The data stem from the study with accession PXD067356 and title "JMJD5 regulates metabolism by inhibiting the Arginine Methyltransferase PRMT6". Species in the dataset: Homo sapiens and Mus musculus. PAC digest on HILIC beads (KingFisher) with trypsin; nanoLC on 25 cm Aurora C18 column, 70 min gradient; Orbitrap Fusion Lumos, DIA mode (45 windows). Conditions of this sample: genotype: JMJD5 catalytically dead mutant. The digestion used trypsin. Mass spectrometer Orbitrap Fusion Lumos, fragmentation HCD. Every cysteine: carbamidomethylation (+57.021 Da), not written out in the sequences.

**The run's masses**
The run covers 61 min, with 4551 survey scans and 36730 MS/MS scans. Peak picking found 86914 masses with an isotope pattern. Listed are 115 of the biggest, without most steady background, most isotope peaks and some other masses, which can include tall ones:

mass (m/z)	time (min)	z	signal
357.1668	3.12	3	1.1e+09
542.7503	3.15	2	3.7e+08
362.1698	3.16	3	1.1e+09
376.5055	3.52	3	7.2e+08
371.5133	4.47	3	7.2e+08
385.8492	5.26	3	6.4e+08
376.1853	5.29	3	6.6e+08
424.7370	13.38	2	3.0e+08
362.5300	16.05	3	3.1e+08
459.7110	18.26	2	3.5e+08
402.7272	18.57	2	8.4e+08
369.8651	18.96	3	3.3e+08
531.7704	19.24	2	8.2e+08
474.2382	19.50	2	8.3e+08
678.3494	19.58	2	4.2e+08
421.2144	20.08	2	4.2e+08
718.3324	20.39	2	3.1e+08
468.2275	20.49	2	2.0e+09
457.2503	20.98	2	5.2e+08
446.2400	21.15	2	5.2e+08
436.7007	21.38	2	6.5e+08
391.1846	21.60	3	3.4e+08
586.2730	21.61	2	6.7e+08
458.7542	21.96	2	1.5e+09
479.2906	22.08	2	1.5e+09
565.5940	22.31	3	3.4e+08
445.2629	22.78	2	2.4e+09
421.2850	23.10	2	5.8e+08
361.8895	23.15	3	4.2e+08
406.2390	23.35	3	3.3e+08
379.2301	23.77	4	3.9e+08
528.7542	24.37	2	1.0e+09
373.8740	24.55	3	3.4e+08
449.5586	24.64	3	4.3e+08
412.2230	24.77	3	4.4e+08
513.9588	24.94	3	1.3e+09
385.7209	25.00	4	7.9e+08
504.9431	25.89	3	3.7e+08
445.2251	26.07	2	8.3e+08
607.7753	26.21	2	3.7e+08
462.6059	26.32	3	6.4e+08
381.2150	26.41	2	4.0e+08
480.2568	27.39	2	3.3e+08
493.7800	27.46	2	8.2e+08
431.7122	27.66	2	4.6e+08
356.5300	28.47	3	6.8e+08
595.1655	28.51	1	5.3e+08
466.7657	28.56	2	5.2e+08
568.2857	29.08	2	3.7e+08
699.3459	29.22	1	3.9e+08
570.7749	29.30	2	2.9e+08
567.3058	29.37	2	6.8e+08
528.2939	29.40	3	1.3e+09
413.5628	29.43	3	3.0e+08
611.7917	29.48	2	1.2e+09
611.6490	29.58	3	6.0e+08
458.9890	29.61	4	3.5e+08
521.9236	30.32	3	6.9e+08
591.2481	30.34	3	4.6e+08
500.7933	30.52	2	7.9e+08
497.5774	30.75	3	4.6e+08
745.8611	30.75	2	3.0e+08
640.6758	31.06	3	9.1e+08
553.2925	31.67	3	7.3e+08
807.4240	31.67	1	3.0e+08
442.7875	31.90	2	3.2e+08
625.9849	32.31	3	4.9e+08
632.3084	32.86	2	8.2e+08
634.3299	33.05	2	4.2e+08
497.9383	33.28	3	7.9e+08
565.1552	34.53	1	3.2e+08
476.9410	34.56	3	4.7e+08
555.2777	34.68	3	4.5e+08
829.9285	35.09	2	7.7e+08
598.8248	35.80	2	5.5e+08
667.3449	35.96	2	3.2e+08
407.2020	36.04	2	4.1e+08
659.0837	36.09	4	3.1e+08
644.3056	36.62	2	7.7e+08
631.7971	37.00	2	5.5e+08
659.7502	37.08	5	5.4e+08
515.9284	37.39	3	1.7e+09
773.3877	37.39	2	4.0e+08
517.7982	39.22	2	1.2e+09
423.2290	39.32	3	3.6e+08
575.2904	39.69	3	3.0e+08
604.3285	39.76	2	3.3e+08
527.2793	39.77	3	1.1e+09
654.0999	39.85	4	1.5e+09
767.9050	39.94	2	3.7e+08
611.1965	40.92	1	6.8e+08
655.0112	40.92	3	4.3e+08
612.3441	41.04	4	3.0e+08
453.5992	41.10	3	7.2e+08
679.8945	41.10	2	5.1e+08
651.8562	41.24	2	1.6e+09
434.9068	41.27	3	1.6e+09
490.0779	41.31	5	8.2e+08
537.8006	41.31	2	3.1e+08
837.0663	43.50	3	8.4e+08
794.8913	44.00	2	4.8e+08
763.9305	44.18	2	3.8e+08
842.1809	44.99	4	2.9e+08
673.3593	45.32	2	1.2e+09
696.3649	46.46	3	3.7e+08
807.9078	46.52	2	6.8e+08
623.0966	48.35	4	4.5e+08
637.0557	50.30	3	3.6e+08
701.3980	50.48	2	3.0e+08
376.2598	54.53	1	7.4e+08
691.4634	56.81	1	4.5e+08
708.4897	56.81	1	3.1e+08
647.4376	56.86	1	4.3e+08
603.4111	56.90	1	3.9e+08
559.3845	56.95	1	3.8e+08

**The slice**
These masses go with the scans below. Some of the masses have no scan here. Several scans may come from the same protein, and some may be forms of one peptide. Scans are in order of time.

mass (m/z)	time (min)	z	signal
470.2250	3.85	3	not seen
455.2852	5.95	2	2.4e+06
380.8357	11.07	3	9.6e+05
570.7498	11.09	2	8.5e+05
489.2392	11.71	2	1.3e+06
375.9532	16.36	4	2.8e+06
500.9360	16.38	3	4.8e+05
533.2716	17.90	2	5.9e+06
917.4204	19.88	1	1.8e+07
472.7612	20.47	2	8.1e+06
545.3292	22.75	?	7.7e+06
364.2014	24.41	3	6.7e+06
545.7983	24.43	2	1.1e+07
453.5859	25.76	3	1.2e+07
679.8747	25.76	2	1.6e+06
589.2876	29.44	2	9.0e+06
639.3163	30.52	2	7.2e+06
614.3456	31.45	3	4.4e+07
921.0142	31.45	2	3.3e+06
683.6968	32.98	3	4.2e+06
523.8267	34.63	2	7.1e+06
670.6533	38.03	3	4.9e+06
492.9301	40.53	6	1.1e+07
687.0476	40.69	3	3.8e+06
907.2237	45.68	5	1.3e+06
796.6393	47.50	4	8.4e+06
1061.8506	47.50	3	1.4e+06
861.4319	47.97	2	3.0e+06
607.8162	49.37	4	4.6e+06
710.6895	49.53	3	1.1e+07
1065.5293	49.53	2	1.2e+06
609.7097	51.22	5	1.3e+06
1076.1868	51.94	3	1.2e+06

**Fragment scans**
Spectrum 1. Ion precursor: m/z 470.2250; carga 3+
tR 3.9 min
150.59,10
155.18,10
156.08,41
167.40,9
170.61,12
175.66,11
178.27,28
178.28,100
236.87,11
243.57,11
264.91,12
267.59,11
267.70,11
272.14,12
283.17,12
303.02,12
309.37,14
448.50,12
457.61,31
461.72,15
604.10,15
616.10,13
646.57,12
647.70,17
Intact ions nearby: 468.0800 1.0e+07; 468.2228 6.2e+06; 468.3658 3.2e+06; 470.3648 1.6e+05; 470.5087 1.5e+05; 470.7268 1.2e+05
Matched peaks: -
Rank 1: unassigned

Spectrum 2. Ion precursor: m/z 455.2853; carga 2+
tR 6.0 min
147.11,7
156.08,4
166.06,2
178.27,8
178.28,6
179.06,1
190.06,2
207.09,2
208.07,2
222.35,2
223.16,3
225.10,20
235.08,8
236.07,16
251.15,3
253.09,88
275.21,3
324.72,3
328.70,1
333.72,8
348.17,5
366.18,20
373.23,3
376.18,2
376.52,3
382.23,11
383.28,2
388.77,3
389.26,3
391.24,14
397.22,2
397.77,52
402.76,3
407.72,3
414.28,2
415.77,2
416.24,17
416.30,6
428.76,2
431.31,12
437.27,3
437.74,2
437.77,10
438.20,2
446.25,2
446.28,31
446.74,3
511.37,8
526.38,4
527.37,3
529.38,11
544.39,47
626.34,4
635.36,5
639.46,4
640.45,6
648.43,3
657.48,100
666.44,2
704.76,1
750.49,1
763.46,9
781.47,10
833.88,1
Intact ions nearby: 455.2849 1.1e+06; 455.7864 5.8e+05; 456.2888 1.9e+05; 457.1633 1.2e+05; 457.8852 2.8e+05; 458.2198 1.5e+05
Matched peaks: 657.48 [y5+], 253.09 [b2+], 397.77 [y6++], 544.39 [y4+], 446.28 [p-H2O++], 225.10 [a2+], 366.18 [b3+], 431.31 [y3+], 382.23 [b6++], 763.46 [b6+], 235.08 [b2-H2O+], 511.37 [internal-LIRK], 147.11 [y1+], 640.45 [y5-NH3+], 348.17 [b3-H2O+], 635.36 [b5+], 526.38 [y4-H2O+], 373.23 [b6-H2O++], 275.21 [y2+], 527.37 [y4-NH3+], 251.15 [internal-HL], 389.26 [y6-NH3++], 223.16 [internal-HL-CO], 383.28 [internal-LIR], 414.28 [y3-NH3+]
Rank 1: DHLIRKK (99%)
From: E3 ubiquitin-protein ligase TRIM33 (TRIM33, Q9UPN9)

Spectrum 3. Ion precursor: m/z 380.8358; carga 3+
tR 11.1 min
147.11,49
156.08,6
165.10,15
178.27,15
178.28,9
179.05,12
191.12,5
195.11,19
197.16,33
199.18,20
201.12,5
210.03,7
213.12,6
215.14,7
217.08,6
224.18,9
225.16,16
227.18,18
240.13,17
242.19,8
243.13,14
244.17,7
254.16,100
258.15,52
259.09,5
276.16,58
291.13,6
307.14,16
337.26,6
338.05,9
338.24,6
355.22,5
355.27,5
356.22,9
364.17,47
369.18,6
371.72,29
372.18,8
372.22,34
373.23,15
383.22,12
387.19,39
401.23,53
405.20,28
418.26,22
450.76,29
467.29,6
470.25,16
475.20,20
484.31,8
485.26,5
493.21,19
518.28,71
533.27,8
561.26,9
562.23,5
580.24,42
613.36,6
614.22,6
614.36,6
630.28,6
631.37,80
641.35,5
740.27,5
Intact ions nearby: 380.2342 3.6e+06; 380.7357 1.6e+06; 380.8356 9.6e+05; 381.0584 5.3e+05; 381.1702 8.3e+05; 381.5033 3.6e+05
Matched peaks: 254.16 [b2+], 401.23 [b3+], 147.11 [y1+], 364.17 [y3+], 580.24 [y5+], 475.20 [y4-H2O+], 493.21 [y4+], 307.14 [y2+], 373.23 [a3+], 383.22 [b3-H2O+], 561.26 [b4+], 533.27 [a4+], 630.28 [b5-H2O+], 562.23 [y5-H2O+], 740.27 [y6+]
Rank 1: RPFCSEGCK (99%)
From: Zinc finger MYM-type protein 2 (ZMYM2, Q9UBW7)

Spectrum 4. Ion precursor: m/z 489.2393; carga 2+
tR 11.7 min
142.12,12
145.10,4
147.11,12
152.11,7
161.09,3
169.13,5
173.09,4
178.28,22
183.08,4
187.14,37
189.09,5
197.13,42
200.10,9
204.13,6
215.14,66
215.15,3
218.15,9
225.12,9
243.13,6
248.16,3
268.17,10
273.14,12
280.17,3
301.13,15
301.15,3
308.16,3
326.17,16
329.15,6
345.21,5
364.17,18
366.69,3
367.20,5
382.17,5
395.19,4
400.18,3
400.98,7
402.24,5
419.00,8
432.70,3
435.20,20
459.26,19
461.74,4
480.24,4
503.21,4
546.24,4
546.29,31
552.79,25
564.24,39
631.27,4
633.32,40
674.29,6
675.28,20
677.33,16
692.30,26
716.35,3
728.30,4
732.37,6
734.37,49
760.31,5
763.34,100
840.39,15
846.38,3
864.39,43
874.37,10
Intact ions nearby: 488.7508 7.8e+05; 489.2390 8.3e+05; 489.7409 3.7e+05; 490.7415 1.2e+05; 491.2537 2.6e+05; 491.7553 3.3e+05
Matched peaks: 763.34 [y7+], 215.14 [b2+], 864.39 [y8+], 197.13 [b2-H2O+], 564.24 [y5+], 187.14 [a2+], 692.30 [y6+], 435.20 [y4+], 675.28 [y6-NH3+], 364.17 [y3+], 147.11 [y1+], 268.17 [b3-H2O+], 200.10 [internal-AQ], 674.29 [y6-H2O+], 204.13 [y2+], 329.15 [internal-AQE], 382.17 [y7++], 546.24 [y5-H2O+], 173.09 [internal-TA], 480.24 [p-H2O++], 145.10 [internal-TA-CO], 846.38 [y8-H2O+], 400.18 [internal-AQEA], 432.70 [y8++], 301.15 [internal-TAQ]
Rank 1: LTAQEACGK (99%)
From: Isoform 2 of Chromodomain Y-like protein (CDYL, Q9Y232-2) (or a close relative)
Probably mixed in: ELTSSGGPTK [z=2] - 243.13 [b2+], 248.16 [y2+], 345.21 [y3+], 402.24 [y4+], 459.26 [y5+], 546.29 [y6+], 633.32 [y7+], 734.37 [y8+]

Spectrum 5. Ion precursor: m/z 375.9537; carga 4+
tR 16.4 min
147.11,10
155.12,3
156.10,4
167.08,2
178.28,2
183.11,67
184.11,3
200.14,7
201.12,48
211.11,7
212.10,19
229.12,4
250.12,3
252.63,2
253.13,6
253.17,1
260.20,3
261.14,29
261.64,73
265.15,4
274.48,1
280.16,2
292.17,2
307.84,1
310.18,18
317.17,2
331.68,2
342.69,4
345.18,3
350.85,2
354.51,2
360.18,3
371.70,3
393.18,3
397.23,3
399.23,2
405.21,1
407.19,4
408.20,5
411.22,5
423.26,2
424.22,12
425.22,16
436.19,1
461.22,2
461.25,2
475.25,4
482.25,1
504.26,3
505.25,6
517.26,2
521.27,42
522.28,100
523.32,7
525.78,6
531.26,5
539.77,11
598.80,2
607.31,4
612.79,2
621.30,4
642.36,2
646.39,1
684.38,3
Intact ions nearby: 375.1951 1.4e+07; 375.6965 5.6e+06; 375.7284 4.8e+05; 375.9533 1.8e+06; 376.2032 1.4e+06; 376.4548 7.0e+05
Matched peaks: 539.77 [b8++], 147.11 [y1+], 411.22 [b6++], 531.26 [b8-NH3++], 342.69 [b5++], 475.25 [b7++], 621.30 [b9++], 607.31 [y9-H2O++], 260.20 [y2+], 360.18 [b8+++], 684.38 [b5+], 371.70 [p-NH3++++], 399.23 [b3+], 423.26 [y3+], 317.17 [b7+++], 331.68 [y5-H2O++], 612.79 [b9-NH3++], 274.48 [b6+++], 253.17 [b2-NH3+]
Rank 1: LREERHQEYLK (90%)
From: Nucleolar protein 12 (NOL12, Q9UGY1)

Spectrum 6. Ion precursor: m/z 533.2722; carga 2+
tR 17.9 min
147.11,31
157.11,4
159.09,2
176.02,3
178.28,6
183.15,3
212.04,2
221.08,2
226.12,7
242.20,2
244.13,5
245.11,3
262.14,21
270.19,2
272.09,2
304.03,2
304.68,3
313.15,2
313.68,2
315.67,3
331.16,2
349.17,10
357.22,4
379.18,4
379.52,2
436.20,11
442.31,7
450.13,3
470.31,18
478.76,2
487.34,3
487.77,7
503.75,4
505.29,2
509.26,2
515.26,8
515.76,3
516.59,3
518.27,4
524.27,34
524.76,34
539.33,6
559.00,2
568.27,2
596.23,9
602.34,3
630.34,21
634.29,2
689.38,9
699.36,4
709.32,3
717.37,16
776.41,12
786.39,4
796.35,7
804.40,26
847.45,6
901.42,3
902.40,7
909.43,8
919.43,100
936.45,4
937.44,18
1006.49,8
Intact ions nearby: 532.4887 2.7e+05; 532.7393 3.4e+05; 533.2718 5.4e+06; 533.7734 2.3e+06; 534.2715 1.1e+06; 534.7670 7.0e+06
Matched peaks: 919.43 [b8+], 524.76 [p-NH3++], 524.27 [p-H2O++], 147.11 [y1+], 804.40 [b7+], 262.14 [y2+], 630.34 [b5+], 470.31 [b4+], 717.37 [b6+], 776.41 [a7+], 436.20 [y4+], 349.17 [y3+], 596.23 [y5+], 689.38 [a6+], 909.43 [y8+], 442.31 [a4+], 902.40 [b8-NH3+], 796.35 [y7+], 244.13 [y2-H2O+], 357.22 [b3+], 699.36 [b6-H2O+], 786.39 [b7-H2O+], 602.34 [a5+], 450.13 [internal-CSSD], 315.67 [b5++], 901.42 [b8-H2O+], 709.32 [y6+], 245.11 [y2-NH3+], 331.16 [y3-H2O+], 270.19 [b2+], 242.20 [a2+]
Rank 1: RISICSSDK (99%)
From: Histone deacetylase 1 (HDAC1, Q13547)

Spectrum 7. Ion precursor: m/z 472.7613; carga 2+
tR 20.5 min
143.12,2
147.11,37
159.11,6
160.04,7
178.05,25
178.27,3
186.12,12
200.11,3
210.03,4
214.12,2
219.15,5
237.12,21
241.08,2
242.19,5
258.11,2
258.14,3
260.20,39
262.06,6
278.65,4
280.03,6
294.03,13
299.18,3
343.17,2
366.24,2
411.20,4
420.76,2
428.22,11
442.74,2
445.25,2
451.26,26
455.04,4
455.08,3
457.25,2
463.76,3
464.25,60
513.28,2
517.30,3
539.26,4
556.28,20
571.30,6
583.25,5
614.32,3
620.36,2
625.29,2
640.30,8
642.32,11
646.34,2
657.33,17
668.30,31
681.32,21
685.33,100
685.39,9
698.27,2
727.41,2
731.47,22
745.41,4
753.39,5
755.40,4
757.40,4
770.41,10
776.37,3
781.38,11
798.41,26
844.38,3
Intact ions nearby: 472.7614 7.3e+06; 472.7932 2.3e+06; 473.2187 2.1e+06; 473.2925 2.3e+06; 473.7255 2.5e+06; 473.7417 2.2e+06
Matched peaks: 685.33 [b5+], 464.25 [p-NH3++], 260.20 [y2+], 147.11 [y1+], 668.30 [b5-NH3+], 798.41 [b6+], 556.28 [b4+], 657.33 [a5+], 428.22 [b3+], 781.38 [b6-NH3+], 770.41 [a6+], 242.19 [y2-H2O+], 745.41 [y6+], 539.26 [b4-NH3+], 411.20 [b3-NH3+], 278.65 [b4++], 200.11 [b1+], 299.18 [b2+], 463.76 [p-H2O++], 517.30 [y4+], 646.34 [y5+], 343.17 [b5++], 727.41 [y6-H2O+], 258.11 [internal-EQ]
Rank 1: (carb)-RVEQEIK (85%) / anything else (15%)
From: E3 ubiquitin-protein ligase TRIM33 (TRIM33, Q9UPN9)

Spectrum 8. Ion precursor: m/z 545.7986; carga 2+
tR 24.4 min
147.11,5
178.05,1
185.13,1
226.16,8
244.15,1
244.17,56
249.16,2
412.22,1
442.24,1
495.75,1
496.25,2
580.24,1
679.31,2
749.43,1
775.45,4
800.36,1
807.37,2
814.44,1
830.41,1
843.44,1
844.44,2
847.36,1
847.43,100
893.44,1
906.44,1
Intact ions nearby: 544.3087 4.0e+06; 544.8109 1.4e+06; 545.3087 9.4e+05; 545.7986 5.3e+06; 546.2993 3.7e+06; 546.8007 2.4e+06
Matched peaks: 847.43 [b7+], 244.17 [y2+], 226.16 [y2-H2O+], 147.11 [y1+], 249.16 [a2+], 830.41 [b7-NH3+], 814.44 [y7+], 442.24 [internal-RLGD]
Rank 1: YLERLGDPK (90%)
From: UDP-N-acetylglucosamine transferase subunit ALG13 (ALG13, Q9NP73)

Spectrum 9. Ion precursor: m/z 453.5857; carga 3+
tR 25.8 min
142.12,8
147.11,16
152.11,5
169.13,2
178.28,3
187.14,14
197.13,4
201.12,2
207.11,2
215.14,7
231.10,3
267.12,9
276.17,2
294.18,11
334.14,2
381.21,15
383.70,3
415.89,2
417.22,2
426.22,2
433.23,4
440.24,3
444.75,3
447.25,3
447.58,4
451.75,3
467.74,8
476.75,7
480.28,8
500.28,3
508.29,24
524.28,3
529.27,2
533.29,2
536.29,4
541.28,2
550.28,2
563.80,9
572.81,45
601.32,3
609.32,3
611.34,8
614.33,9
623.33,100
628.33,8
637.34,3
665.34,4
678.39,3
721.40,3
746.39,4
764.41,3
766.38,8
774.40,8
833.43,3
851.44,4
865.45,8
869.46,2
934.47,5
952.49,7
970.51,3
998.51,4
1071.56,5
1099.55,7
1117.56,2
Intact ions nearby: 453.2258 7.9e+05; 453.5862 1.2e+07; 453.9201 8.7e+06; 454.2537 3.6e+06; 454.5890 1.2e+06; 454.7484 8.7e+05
Matched peaks: 623.33 [y10++], 572.81 [y9++], 508.29 [y8++], 147.11 [y1+], 381.21 [y3+], 187.14 [a2+], 294.18 [y2+], 614.33 [y10-H2O++], 563.80 [y9-H2O++], 480.28 [y4+], 215.14 [b2+], 536.29 [internal-EIRH], 746.39 [y6+], 447.58 [p-H2O+++], 197.13 [b2-H2O+], 524.28 [b9-H2O++], 440.24 [b7++], 231.10 [internal-TE], 451.75 [y7++], 500.28 [internal-TEIR], 609.32 [y5+], 415.89 [y10+++], 533.29 [b9++], 276.17 [y2-H2O+]
Rank 1: LTEIRHEVSFK (99%)
From: Zinc finger MYM-type protein 2 (ZMYM2, Q9UBW7)

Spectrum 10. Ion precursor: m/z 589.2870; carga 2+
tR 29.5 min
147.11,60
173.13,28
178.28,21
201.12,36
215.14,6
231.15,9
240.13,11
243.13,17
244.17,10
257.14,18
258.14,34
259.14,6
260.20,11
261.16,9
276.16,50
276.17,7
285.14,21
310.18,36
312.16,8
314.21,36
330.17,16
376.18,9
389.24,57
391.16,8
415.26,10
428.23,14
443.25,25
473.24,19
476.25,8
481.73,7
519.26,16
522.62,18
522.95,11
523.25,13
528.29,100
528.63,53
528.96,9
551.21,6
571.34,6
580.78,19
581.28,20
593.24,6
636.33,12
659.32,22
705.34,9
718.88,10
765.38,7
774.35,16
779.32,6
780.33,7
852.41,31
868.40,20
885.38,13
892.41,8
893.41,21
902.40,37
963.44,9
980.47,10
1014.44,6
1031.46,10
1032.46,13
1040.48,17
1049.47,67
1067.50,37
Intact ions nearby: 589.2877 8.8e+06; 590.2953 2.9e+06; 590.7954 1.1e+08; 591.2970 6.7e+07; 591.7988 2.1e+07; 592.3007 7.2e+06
Matched peaks: 1049.47 [y7+], 147.11 [y1+], 902.40 [y6+], 310.18 [y2+], 659.32 [y4+], 868.40 [b6+], 581.28 [p-NH3++ 13C], 580.78 [p-NH3++], 473.24 [y3+], 519.26 [b4+], 774.35 [y5+], 330.17 [y4++], 885.38 [y6-NH3+], 1032.46 [b7+ 13C], 1031.46 [b7+], 705.34 [b5+], 391.16 [internal-FQD], 276.17 [b2+], 1014.44 [b7-NH3+], 593.24 [internal-QDWY], 259.14 [b2-NH3+]
Rank 1: KFQDWYYK (99%)
From: Zinc finger MYM-type protein 2 (ZMYM2, Q9UBW7)

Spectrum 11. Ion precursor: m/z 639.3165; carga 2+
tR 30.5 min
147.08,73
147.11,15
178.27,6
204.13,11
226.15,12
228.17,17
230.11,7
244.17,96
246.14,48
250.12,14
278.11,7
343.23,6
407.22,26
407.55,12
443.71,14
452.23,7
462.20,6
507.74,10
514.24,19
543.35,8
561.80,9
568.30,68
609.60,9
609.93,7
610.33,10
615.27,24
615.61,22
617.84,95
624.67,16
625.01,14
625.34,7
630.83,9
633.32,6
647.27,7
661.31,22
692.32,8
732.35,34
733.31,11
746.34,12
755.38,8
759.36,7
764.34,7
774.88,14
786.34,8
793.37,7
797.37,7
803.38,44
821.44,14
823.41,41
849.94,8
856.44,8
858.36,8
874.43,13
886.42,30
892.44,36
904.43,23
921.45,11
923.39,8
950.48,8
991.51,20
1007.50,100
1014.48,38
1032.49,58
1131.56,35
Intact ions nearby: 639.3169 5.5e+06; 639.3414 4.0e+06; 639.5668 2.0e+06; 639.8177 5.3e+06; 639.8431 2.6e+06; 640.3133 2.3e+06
Matched peaks: 147.08 [y1+], 1032.49 [b9+], 246.14 [y2+], 803.38 [b7+], 1014.48 [b9-H2O+], 1131.56 [b10+], 732.35 [b6+], 886.42 [b8-H2O+], 904.43 [b8+], 661.31 [b5+], 514.24 [b4+], 250.12 [a2+], 443.71 [b8-H2O++], 507.74 [b9-H2O++], 278.11 [b2+]
Rank 1: NYVHFAATQVQ (99%)
From: E3 ubiquitin-protein ligase TRIM33 (TRIM33, Q9UPN9)

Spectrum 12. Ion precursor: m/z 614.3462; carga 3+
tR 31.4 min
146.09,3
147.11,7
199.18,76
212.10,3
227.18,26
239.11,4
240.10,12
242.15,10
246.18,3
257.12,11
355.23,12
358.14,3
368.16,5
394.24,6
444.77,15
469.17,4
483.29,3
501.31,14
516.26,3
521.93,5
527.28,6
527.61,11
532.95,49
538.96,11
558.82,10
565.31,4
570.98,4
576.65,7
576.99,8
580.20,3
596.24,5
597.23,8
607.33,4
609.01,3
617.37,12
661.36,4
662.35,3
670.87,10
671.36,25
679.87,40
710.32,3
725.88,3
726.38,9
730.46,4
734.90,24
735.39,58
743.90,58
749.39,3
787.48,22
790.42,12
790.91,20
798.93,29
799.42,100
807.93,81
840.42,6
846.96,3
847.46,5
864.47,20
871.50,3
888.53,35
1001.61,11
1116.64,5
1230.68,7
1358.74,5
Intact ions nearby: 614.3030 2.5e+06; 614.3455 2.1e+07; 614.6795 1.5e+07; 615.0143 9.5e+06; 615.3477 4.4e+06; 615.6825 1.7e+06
Matched peaks: 799.42 [y14-NH3++], 807.93 [y14++], 199.18 [a2+], 735.39 [y13-NH3++], 743.90 [y13++], 679.87 [y12++], 888.53 [y8+], 798.93 [y14-H2O++], 227.18 [b2+], 671.36 [y12-NH3++], 734.90 [y13-H2O++], 787.48 [y7+], 864.47 [y15++], 444.77 [y8++], 501.31 [y9++], 355.23 [b3+], 617.37 [y5+], 257.12 [internal-QQ], 1001.61 [y9+], 538.96 [y14+++], 670.87 [y12-H2O++], 242.15 [internal-LQ], 558.82 [y10++], 576.99 [y15+++ 13C], 1230.68 [y11+], 147.11 [y1+], 576.65 [y15+++], 394.24 [y7++], 840.42 [b7+], 1116.64 [y10+], 1358.74 [y12+], 730.46 [y6+], 607.33 [y11-NH3++], 871.50 [y8-NH3+], 483.29 [b4+], 246.18 [y2+], 358.14 [internal-QND]
Rank 1: LLQQQNDITGLSRQVK (99%)
From: E3 ubiquitin-protein ligase TRIM33 (TRIM33, Q9UPN9)

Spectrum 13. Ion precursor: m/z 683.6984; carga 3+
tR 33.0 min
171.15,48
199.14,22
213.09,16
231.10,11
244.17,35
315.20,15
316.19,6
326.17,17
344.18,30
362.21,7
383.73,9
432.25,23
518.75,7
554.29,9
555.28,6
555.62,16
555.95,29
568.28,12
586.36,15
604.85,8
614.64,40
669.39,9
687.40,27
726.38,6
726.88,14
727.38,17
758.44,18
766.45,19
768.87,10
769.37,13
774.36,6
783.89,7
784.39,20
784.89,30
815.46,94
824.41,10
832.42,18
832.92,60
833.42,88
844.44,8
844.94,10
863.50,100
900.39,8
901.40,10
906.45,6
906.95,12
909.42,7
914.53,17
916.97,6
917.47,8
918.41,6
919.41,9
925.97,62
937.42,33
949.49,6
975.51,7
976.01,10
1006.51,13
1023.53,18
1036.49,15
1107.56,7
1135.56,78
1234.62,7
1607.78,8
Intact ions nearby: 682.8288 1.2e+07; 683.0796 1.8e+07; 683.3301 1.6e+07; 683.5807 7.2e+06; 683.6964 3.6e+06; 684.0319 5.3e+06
Matched peaks: 815.46 [y9+], 1135.56 [b10+], 925.97 [y18++], 171.15 [a2+], 244.17 [y2+], 687.40 [y7+], 199.14 [b2+], 758.44 [y8+], 914.53 [y10+], 586.36 [y6+], 315.20 [y3+], 1006.51 [b9+], 568.28 [b10++], 976.01 [y19++ 13C], 844.94 [y17++ 13C], 669.39 [y7-H2O+], 844.44 [y17++], 917.47 [y18-NH3++], 1107.56 [a10+], 1234.62 [b11+], 362.21 [b3+], 975.51 [y19++], 949.49 [b8+], 916.97 [y18-H2O++]
Rank 1: VVYLRCTGGEVGATSALAPK (99%)
From: Large ribosomal subunit protein uL11 (RPL12, P30050)

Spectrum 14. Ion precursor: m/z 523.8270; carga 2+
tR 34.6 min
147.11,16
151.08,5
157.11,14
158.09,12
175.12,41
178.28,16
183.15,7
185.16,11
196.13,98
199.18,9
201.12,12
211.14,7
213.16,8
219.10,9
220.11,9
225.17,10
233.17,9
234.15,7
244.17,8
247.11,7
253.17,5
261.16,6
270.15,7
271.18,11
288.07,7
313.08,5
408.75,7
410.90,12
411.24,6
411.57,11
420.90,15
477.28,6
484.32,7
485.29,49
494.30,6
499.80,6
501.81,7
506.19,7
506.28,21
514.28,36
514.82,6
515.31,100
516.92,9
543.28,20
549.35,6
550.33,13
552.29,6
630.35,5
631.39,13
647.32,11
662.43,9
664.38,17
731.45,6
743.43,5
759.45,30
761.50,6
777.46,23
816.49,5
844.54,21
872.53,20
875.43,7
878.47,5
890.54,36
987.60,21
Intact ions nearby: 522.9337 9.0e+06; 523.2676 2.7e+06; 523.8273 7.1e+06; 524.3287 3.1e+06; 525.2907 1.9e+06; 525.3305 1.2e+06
Matched peaks: 515.31 [p-NH3++], 175.12 [y1+], 890.54 [y7+], 759.45 [b6+], 777.46 [y6+], 844.54 [a7+], 872.53 [b7+], 664.38 [y5+], 157.11 [y1-H2O+], 631.39 [b5+], 158.09 [y1-NH3+], 271.18 [y2-NH3+], 484.32 [b4+], 514.82 [p-H2O++], 253.17 [b2-NH3+]
Rank 1: RLITFQLR (99%)
From: E3 ubiquitin-protein ligase TRIM33 (TRIM33, Q9UPN9)

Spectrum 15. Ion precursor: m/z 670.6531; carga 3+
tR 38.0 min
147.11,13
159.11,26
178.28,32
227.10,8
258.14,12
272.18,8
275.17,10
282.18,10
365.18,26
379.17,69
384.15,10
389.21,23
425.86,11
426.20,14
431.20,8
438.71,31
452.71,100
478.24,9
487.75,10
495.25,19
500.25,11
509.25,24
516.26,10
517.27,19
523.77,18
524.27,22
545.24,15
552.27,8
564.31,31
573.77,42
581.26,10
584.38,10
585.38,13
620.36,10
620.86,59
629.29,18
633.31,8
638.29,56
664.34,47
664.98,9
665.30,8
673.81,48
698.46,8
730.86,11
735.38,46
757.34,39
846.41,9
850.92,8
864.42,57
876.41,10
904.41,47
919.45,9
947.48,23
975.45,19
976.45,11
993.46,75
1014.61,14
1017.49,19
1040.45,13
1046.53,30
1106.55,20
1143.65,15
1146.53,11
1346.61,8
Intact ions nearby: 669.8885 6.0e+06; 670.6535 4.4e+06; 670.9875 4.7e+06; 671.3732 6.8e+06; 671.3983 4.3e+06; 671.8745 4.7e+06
Matched peaks: 452.71 [b6++], 993.46 [y8+], 379.17 [b5++], 864.42 [y7+], 638.29 [b9++], 673.81 [b10++], 904.41 [b6+], 664.34 [y5+], 735.38 [y6+], 573.77 [b8++], 757.34 [b5+], 509.25 [b7++], 389.21 [y3+], 1106.55 [y9+], 517.27 [y4+], 975.45 [y8-H2O+], 1017.49 [b7+], 629.29 [b4+], 147.11 [y1+], 258.14 [y2-NH3+], 500.25 [y4-NH3+], 976.45 [y8-NH3+], 1146.53 [b8+], 876.41 [a6+], 275.17 [y2+], 919.45 [y14++], 846.41 [y7-H2O+], 664.98 [p-NH3+++], 665.30 [b10-NH3++], 1346.61 [b10+], 850.92 [y13++]
Rank 1: (carb)-EHRYQFLEEAFQNQK (80%) / (carb)-EHRYQFIEEAFQNQK (10%)
From: E3 ubiquitin-protein ligase TRIM33 (TRIM33, Q9UPN9) (or a close relative)

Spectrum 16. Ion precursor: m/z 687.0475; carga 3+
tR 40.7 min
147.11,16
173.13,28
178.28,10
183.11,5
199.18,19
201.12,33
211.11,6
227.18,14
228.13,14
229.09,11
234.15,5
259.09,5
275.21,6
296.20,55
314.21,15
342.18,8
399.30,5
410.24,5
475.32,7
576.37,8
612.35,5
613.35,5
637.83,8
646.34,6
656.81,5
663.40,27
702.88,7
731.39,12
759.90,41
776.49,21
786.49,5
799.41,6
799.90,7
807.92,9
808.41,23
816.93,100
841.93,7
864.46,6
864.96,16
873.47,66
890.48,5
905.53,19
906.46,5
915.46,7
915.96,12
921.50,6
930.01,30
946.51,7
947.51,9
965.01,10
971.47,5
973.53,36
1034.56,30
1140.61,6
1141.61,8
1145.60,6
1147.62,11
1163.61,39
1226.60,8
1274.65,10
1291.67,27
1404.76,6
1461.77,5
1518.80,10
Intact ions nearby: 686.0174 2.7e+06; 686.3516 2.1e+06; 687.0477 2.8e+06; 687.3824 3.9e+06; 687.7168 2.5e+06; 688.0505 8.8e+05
Matched peaks: 816.93 [y15++], 873.47 [y16++], 296.20 [b3-H2O+], 759.90 [y14++], 973.53 [y18++], 201.12 [b2+], 930.01 [y17++], 173.13 [a2+], 808.41 [y15-NH3++], 199.18 [internal-LL-CO], 864.96 [y16-NH3++], 147.11 [y1+], 314.21 [b3+], 228.13 [internal-LN], 227.18 [internal-LL], 965.01 [y18-NH3++], 1518.80 [y14+], 807.92 [y15-H2O++], 921.50 [y17-NH3++], 864.46 [y16-H2O++], 183.11 [b2-H2O+], 234.15 [y2+]
Rank 1: ISLLNKDK(me)IELDSSSPASK (45%) / ISLLNK(me)DKIELDSSSPASK (45%) / anything else (10%)
From: Cyclin-dependent kinase 2-interacting protein (CINP, Q9BW66)

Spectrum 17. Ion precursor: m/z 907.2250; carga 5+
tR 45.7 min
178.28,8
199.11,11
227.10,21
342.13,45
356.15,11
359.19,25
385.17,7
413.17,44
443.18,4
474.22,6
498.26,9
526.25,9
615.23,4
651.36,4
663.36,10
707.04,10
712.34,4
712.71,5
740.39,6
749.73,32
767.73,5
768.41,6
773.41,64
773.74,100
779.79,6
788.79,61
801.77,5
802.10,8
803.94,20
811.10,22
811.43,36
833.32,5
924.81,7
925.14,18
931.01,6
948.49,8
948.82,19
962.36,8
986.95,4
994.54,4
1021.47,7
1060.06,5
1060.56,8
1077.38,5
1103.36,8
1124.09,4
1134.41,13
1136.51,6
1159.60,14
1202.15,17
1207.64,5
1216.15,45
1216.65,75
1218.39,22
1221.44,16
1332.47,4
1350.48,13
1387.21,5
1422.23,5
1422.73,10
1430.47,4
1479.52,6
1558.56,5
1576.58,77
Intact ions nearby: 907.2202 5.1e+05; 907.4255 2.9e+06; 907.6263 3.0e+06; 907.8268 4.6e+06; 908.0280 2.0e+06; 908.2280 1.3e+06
Matched peaks: 773.74 [b20+++ 13C], 1576.58 [y14+], 1216.65 [b21++ 13C], 773.41 [b20+++], 788.79 [y14++], 342.13 [internal-PED], 1216.15 [b21++], 413.17 [internal-PEDA], 811.43 [b21+++ 13C], 749.73 [b19+++], 359.19 [y3+], 811.10 [b21+++], 227.10 [internal-PE], 803.94 [b13++], 948.82 [b25+++ 13C], 925.14 [b24+++ 13C], 1221.44 [y11+], 1159.60 [b20++], 1350.48 [y12+], 1134.41 [y10+], 199.11 [internal-PE-CO], 356.15 [internal-PEE], 663.36 [b17+++], 1422.73 [b25++ 13C], 707.04 [b18+++], 526.25 [internal-PEDAI], 1060.56 [b18++ 13C], 948.49 [b25+++], 962.36 [y8+], 924.81 [b24+++], 1479.52 [y13+], 768.41 [b12++], 779.79 [y14-H2O++], 474.22 [y4+], 1422.23 [b25++], 1077.38 [y9+], 1060.06 [b18++], 833.32 [y7+], 1207.64 [b21-NH3++], 1558.56 [y14-H2O+], 615.23 [internal-PEESGD], 1124.09 [b19++], 994.54 [b17++], 651.36 [b10++], 1332.47 [y12-H2O+], 443.18 [internal-PEES]
Rank 1: QRLFENLRMLPHAPGVQMQAIPEDAIPEESGDEDEDDPDK (99%)
From: Histone deacetylase 1 (HDAC1, Q13547)

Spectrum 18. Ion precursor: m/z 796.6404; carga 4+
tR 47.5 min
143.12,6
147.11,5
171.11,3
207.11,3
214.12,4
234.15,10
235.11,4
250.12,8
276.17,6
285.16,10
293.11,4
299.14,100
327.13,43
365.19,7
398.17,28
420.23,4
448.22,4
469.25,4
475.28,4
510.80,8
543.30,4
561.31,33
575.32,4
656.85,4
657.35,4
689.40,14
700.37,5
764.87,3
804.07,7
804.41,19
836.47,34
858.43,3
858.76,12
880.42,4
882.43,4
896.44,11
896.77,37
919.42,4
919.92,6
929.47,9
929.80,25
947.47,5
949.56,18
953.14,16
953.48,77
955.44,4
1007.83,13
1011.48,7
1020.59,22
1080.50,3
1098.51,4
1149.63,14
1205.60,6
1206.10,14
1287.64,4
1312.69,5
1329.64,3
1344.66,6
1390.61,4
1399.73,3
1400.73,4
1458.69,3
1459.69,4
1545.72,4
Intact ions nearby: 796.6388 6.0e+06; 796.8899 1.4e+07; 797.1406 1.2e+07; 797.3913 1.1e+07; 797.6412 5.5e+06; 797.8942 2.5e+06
Matched peaks: 299.14 [a2+], 327.13 [b2+], 836.47 [y7+], 561.31 [y5+], 398.17 [b3+], 929.80 [y24+++ 13C], 1020.59 [y9+], 804.41 [y21+++ 13C], 949.56 [y8+], 953.14 [y25+++], 1206.10 [y21++ 13C], 689.40 [y6+], 1149.63 [y10+], 896.44 [y23+++], 234.15 [y2+], 285.16 [internal-AVN], 929.47 [y24+++], 510.80 [y9++], 365.19 [y3+], 804.07 [y21+++], 143.12 [internal-AV-CO], 276.17 [internal-FK], 1205.60 [y21++], 147.11 [y1+], 1312.69 [y11+], 700.37 [y12++], 448.22 [internal-YAVN], 657.35 [y11++ 13C], 235.11 [internal-YA], 475.28 [y8++], 656.85 [y11++], 543.30 [y5-H2O+], 575.32 [y10++], 214.12 [internal-VN], 1400.73 [y12+ 13C], 293.11 [internal-YE], 1399.73 [y12+], 858.43 [y22+++], 171.11 [internal-AV], 207.11 [internal-YA-CO]
Rank 1: YYAVNYPLRDGIDDESYEAIFKPVMSK (99%)
From: Histone deacetylase 1 (HDAC1, Q13547)

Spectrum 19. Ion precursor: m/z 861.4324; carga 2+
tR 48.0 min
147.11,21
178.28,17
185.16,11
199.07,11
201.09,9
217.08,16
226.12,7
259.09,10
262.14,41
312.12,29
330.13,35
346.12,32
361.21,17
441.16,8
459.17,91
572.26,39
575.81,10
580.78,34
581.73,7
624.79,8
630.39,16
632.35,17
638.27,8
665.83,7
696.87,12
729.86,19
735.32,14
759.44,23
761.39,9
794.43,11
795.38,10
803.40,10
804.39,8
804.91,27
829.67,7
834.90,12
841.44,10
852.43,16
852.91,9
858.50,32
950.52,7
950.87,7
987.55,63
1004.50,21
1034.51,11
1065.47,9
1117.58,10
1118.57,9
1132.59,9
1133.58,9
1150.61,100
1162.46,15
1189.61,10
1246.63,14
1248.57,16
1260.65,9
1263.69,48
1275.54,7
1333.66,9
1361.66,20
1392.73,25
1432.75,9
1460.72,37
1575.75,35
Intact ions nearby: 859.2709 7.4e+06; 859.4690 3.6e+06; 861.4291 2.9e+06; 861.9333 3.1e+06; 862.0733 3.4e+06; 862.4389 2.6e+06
Matched peaks: 1150.61 [y9+], 459.17 [b4+], 987.55 [y8+], 1263.69 [y10+], 262.14 [y2+], 572.26 [b5+], 1460.72 [b12+], 330.13 [b3+], 1575.75 [b13+], 858.50 [y7+], 346.12 [internal-SEE], 312.12 [b3-H2O+], 804.91 [y13++], 1392.73 [y11+], 759.44 [y6+], 147.11 [y1+], 1361.66 [b11+], 632.35 [y10++], 361.21 [y3+], 630.39 [y5+], 852.43 [p-H2O++], 217.08 [internal-SE], 1248.57 [b10+], 735.32 [b6+], 696.87 [y11++], 199.07 [internal-SE-H2O], 575.81 [y9++], 259.09 [internal-EE], 761.39 [y12++], 1133.58 [y9-NH3+], 1132.59 [y9-H2O+], 201.09 [b2+], 1333.66 [a11+], 441.16 [b4-H2O+], 624.79 [b10++]
Rank 1: (ac)-ASEELYEVERIVDK (99%)
From: Isoform 2 of Chromodomain Y-like protein (CDYL, Q9Y232-2)

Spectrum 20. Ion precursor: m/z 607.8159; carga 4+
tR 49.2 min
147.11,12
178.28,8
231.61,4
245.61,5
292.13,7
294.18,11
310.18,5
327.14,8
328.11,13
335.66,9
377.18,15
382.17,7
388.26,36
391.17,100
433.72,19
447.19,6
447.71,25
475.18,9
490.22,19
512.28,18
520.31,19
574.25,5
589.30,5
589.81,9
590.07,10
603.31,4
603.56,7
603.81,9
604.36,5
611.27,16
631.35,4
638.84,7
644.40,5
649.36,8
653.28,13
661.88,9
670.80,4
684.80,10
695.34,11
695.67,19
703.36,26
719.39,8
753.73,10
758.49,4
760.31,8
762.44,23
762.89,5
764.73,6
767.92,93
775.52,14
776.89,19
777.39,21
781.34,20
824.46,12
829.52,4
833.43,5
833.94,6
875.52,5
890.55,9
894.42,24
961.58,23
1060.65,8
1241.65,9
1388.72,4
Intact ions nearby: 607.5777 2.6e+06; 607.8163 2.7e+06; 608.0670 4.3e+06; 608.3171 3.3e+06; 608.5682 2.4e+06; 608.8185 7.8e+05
Matched peaks: 391.17 [b6++], 767.92 [y13++], 388.26 [y6++], 447.71 [b7++], 894.42 [b7+], 961.58 [y8+], 781.34 [b6+], 490.22 [b4+], 512.28 [y13+++], 611.27 [b10++], 775.52 [y6+], 328.11 [internal-PDD], 653.28 [b5+], 147.11 [y1+], 824.46 [y14++], 294.18 [y2+], 684.80 [b11++], 475.18 [internal-PDDF], 890.55 [y7+], 603.81 [p-NH3++++ 13C], 661.88 [y11++], 1060.65 [y9+], 327.14 [b5++], 719.39 [y12++], 382.17 [b6-H2O++], 603.56 [p-NH3++++], 292.13 [internal-YQ], 604.36 [y10++], 574.25 [internal-PDDFV], 245.61 [b4++], 758.49 [y6-NH3+], 603.31 [p-H2O++++]
Rank 1: HSQHYQIPDDFVADVRLIFK (99%)
From: E3 ubiquitin-protein ligase TRIM33 (TRIM33, Q9UPN9)

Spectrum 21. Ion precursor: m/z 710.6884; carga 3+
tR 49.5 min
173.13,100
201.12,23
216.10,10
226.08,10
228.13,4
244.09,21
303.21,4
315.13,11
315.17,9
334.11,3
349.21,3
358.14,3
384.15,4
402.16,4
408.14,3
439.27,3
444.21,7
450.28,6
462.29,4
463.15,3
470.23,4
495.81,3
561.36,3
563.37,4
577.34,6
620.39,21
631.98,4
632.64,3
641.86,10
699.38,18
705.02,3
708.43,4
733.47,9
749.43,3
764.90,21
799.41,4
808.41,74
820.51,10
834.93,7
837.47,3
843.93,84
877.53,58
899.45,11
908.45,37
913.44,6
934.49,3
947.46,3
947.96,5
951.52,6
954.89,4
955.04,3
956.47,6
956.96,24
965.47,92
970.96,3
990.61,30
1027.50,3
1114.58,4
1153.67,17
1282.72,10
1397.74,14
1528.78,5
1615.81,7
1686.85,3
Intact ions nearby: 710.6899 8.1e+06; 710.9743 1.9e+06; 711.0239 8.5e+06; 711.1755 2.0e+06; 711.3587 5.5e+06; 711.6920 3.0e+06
Matched peaks: 173.13 [a2+], 965.47 [y17++], 843.93 [y15++], 808.41 [y14++], 877.53 [y8+], 908.45 [y16++], 990.61 [y9+], 956.96 [y17-NH3++], 201.12 [b2+], 244.09 [internal-NE], 764.90 [y13++], 620.39 [y5+], 699.38 [y12++], 1153.67 [y10+], 1397.74 [y12+], 315.13 [internal-NEA], 899.45 [y16-H2O++], 1282.72 [y11+], 820.51 [y7+], 641.86 [y11++], 216.10 [internal-NE-CO], 226.08 [internal-NE-H2O], 315.17 [b3+], 733.47 [y6+], 444.21 [b4+], 1615.81 [y14+], 834.93 [y15-H2O++], 450.28 [y3+], 956.47 [y17-H2O++], 577.34 [y10++], 1528.78 [y13+], 799.41 [y14-H2O++], 402.16 [internal-NEAS], 303.21 [y2+], 228.13 [internal-LN], 563.37 [y4+], 463.15 [internal-SMDE], 334.11 [internal-SMD], 439.27 [y8++], 1686.85 [y15+], 495.81 [y9++], 705.02 [p-NH3+++], 408.14 [internal-DEY]
Rank 1: SLNEASMDEYLGSLGLFRK (99%)
From: UDP-N-acetylglucosamine transferase subunit ALG13 (ALG13, Q9NP73)

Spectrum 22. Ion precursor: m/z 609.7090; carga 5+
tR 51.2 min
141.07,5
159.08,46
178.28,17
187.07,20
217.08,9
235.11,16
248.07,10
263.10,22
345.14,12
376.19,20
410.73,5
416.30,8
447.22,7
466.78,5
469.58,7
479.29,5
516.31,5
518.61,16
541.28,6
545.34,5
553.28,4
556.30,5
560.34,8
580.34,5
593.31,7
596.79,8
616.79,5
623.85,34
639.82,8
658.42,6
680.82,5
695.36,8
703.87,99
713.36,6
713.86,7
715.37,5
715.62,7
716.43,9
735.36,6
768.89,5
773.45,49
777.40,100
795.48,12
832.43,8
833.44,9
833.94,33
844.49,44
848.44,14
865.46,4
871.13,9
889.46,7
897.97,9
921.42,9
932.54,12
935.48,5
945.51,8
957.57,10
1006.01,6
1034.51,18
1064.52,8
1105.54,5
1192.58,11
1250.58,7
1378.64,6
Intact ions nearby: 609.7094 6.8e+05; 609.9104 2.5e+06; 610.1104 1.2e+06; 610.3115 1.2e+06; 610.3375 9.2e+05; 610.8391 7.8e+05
Matched peaks: 777.40 [y12++], 703.87 [y11++], 159.08 [a2+], 623.85 [y10++], 833.94 [y13++], 187.07 [b2+], 1034.51 [b9+], 518.61 [y12+++], 345.14 [internal-SEQ], 795.48 [y6+], 932.54 [y7+], 248.07 [internal-SC], 833.44 [y20+++], 897.97 [y14++], 871.13 [y21+++], 921.42 [b8+], 217.08 [internal-SE], 695.36 [y11-NH3++], 416.30 [y3+], 469.58 [y11+++], 1250.58 [b11+], 889.46 [y14-NH3++], 658.42 [y5+], 1006.01 [y16++], 1378.64 [b12+], 466.78 [y7++], 545.34 [y4+], 680.82 [b12-H2O++], 580.34 [y9++], 768.89 [y12-NH3++], 616.79 [b11-H2O++], 516.31 [y8++], 556.30 [y13+++]
Rank 1: DASCLFRAISEQLFCSQVHHLEIRK (99%)
From: UDP-N-acetylglucosamine transferase subunit ALG13 (ALG13, Q9NP73)
Probably mixed in: DFLAGGVAAAISK [z=2] - 263.10 [b2+], 376.19 [b3+], 447.22 [b4+], 560.34 [y6+], 716.43 [y8+], 773.45 [y9+], 844.49 [y10+], 957.57 [y11+]

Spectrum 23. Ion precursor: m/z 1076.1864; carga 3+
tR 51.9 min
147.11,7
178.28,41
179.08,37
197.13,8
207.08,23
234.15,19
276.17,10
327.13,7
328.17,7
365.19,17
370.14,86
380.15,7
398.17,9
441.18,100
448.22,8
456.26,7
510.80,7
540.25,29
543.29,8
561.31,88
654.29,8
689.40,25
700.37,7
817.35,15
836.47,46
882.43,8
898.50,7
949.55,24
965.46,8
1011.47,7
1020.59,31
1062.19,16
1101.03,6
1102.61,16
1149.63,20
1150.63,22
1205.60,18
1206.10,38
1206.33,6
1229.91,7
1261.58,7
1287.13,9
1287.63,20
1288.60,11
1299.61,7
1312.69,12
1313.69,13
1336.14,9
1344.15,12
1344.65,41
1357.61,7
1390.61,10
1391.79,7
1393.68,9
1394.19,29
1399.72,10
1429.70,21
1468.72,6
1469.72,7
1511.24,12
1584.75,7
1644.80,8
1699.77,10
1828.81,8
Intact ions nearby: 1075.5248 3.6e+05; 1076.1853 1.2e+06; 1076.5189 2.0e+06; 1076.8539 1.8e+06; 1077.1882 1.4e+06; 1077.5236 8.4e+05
Compared with scan 18, this peptide measures about 43.00 Da heavier. Recurring here: that scan's y8+, y9+, y9++, y10+, y11+, y12+, y12++ and y21++. Shifted by that mass: that scan's b2+ to 370.14, b3+ to 441.18.
Matched peaks: 441.18 [b3+], 561.31 [y5+], 370.14 [b2+], 836.47 [y7+], 1206.10 [y21++ 13C], 179.08 [a1+], 1020.59 [y9+], 540.25 [b4+], 1394.19 [y24++ 13C], 689.40 [y6+], 949.55 [y8+], 207.08 [b1+], 1150.63 [y10+ 13C], 1287.63 [y22++ 13C], 1149.63 [y10+], 234.15 [y2+], 1205.60 [y21++], 365.19 [y3+], 817.35 [b6+], 1313.69 [y11+ 13C], 1344.15 [y23++], 1312.69 [y11+], 1399.72 [y12+], 276.17 [internal-FK], 1287.13 [y22++], 1393.68 [y24++], 654.29 [b5+], 543.29 [y5-H2O+], 197.13 [internal-PV], 448.22 [internal-YAVN], 147.11 [y1+], 1469.72 [b12+ 13C], 510.80 [y9++], 328.17 [internal-PVM], 380.15 [internal-ESY], 456.26 [internal-KPVM], 700.37 [y12++], 1468.72 [b12+]
Rank 1: (carb)-YYAVNYPLRDGIDDESYEAIFKPVMSK (90%)
From: Histone deacetylase 1 (HDAC1, Q13547)

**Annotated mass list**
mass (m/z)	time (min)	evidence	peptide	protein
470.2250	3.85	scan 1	not assigned	-
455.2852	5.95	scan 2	DHLIRKK	TRIM33
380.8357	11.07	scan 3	RPFCSEGCK	ZMYM2
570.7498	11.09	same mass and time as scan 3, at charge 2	RPFCSEGCK	ZMYM2
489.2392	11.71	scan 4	LTAQEACGK	CDYL (or a close relative)
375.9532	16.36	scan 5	LREERHQEYLK	NOL12
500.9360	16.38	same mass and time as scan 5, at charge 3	LREERHQEYLK	NOL12
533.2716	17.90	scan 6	RISICSSDK	HDAC1
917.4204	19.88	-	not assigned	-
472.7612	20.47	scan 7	(carb)-RVEQEIK	TRIM33
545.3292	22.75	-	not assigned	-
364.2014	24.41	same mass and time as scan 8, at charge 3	YLERLGDPK	ALG13
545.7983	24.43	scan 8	YLERLGDPK	ALG13
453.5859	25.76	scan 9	LTEIRHEVSFK	ZMYM2
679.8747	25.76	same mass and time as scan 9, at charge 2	LTEIRHEVSFK	ZMYM2
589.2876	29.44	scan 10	KFQDWYYK	ZMYM2
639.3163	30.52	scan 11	NYVHFAATQVQ	TRIM33
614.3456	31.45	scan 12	LLQQQNDITGLSRQVK	TRIM33
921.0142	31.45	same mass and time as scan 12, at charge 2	LLQQQNDITGLSRQVK	TRIM33
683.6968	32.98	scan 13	VVYLRCTGGEVGATSALAPK	RPL12
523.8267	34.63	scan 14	RLITFQLR	TRIM33
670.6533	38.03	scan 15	(carb)-EHRYQFLEEAFQNQK (I or L uncertain)	TRIM33 (or a close relative)
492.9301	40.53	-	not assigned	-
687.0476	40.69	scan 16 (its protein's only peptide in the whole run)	ISLLNKDK(me)IELDSSSPASK (site uncertain)	CINP (rests on one peptide)
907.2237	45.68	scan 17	QRLFENLRMLPHAPGVQMQAIPEDAIPEESGDEDEDDPDK	HDAC1
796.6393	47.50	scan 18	YYAVNYPLRDGIDDESYEAIFKPVMSK	HDAC1
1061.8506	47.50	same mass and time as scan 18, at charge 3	YYAVNYPLRDGIDDESYEAIFKPVMSK	HDAC1
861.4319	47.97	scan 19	(ac)-ASEELYEVERIVDK	CDYL
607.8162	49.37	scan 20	HSQHYQIPDDFVADVRLIFK	TRIM33
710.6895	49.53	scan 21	SLNEASMDEYLGSLGLFRK	ALG13
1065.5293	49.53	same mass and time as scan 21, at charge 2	SLNEASMDEYLGSLGLFRK	ALG13
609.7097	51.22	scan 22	DASCLFRAISEQLFCSQVHHLEIRK	ALG13
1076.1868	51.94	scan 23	(carb)-YYAVNYPLRDGIDDESYEAIFKPVMSK	HDAC1

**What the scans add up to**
- Scans 2, 7, 11, 12, 14, 15 and 20: 7 peptides of E3 ubiquitin-protein ligase TRIM33 (TRIM33, Q9UPN9). These scans cover residues 253-259, 306-320, 335-345, 357-363, 395-410, 433-440 and 1014-1033 of its 1127 residues. 1 of the peptides could also come from a close relative.
- Scans 3, 9 and 10: 3 peptides of Zinc finger MYM-type protein 2 (ZMYM2, Q9UBW7). These scans cover residues 431-441, 701-709 and 757-764 of its 1377 residues.
- Scans 4 and 19: 2 peptides of Isoform 2 of Chromodomain Y-like protein (CDYL, Q9Y232-2). These scans cover residues 2-15 and 455-463 of its 544 residues. 1 of the peptides could also come from a close relative.
- Scans 6, 17, 18 and 23: 3 peptides of Histone deacetylase 1 (HDAC1, Q13547). These scans cover residues 221-247 and 364-412 of its 482 residues.
- Scans 8, 21 and 22: 3 peptides of UDP-N-acetylglucosamine transferase subunit ALG13 (ALG13, Q9NP73). These scans cover residues 216-234, 239-263 and 287-295 of its 1137 residues.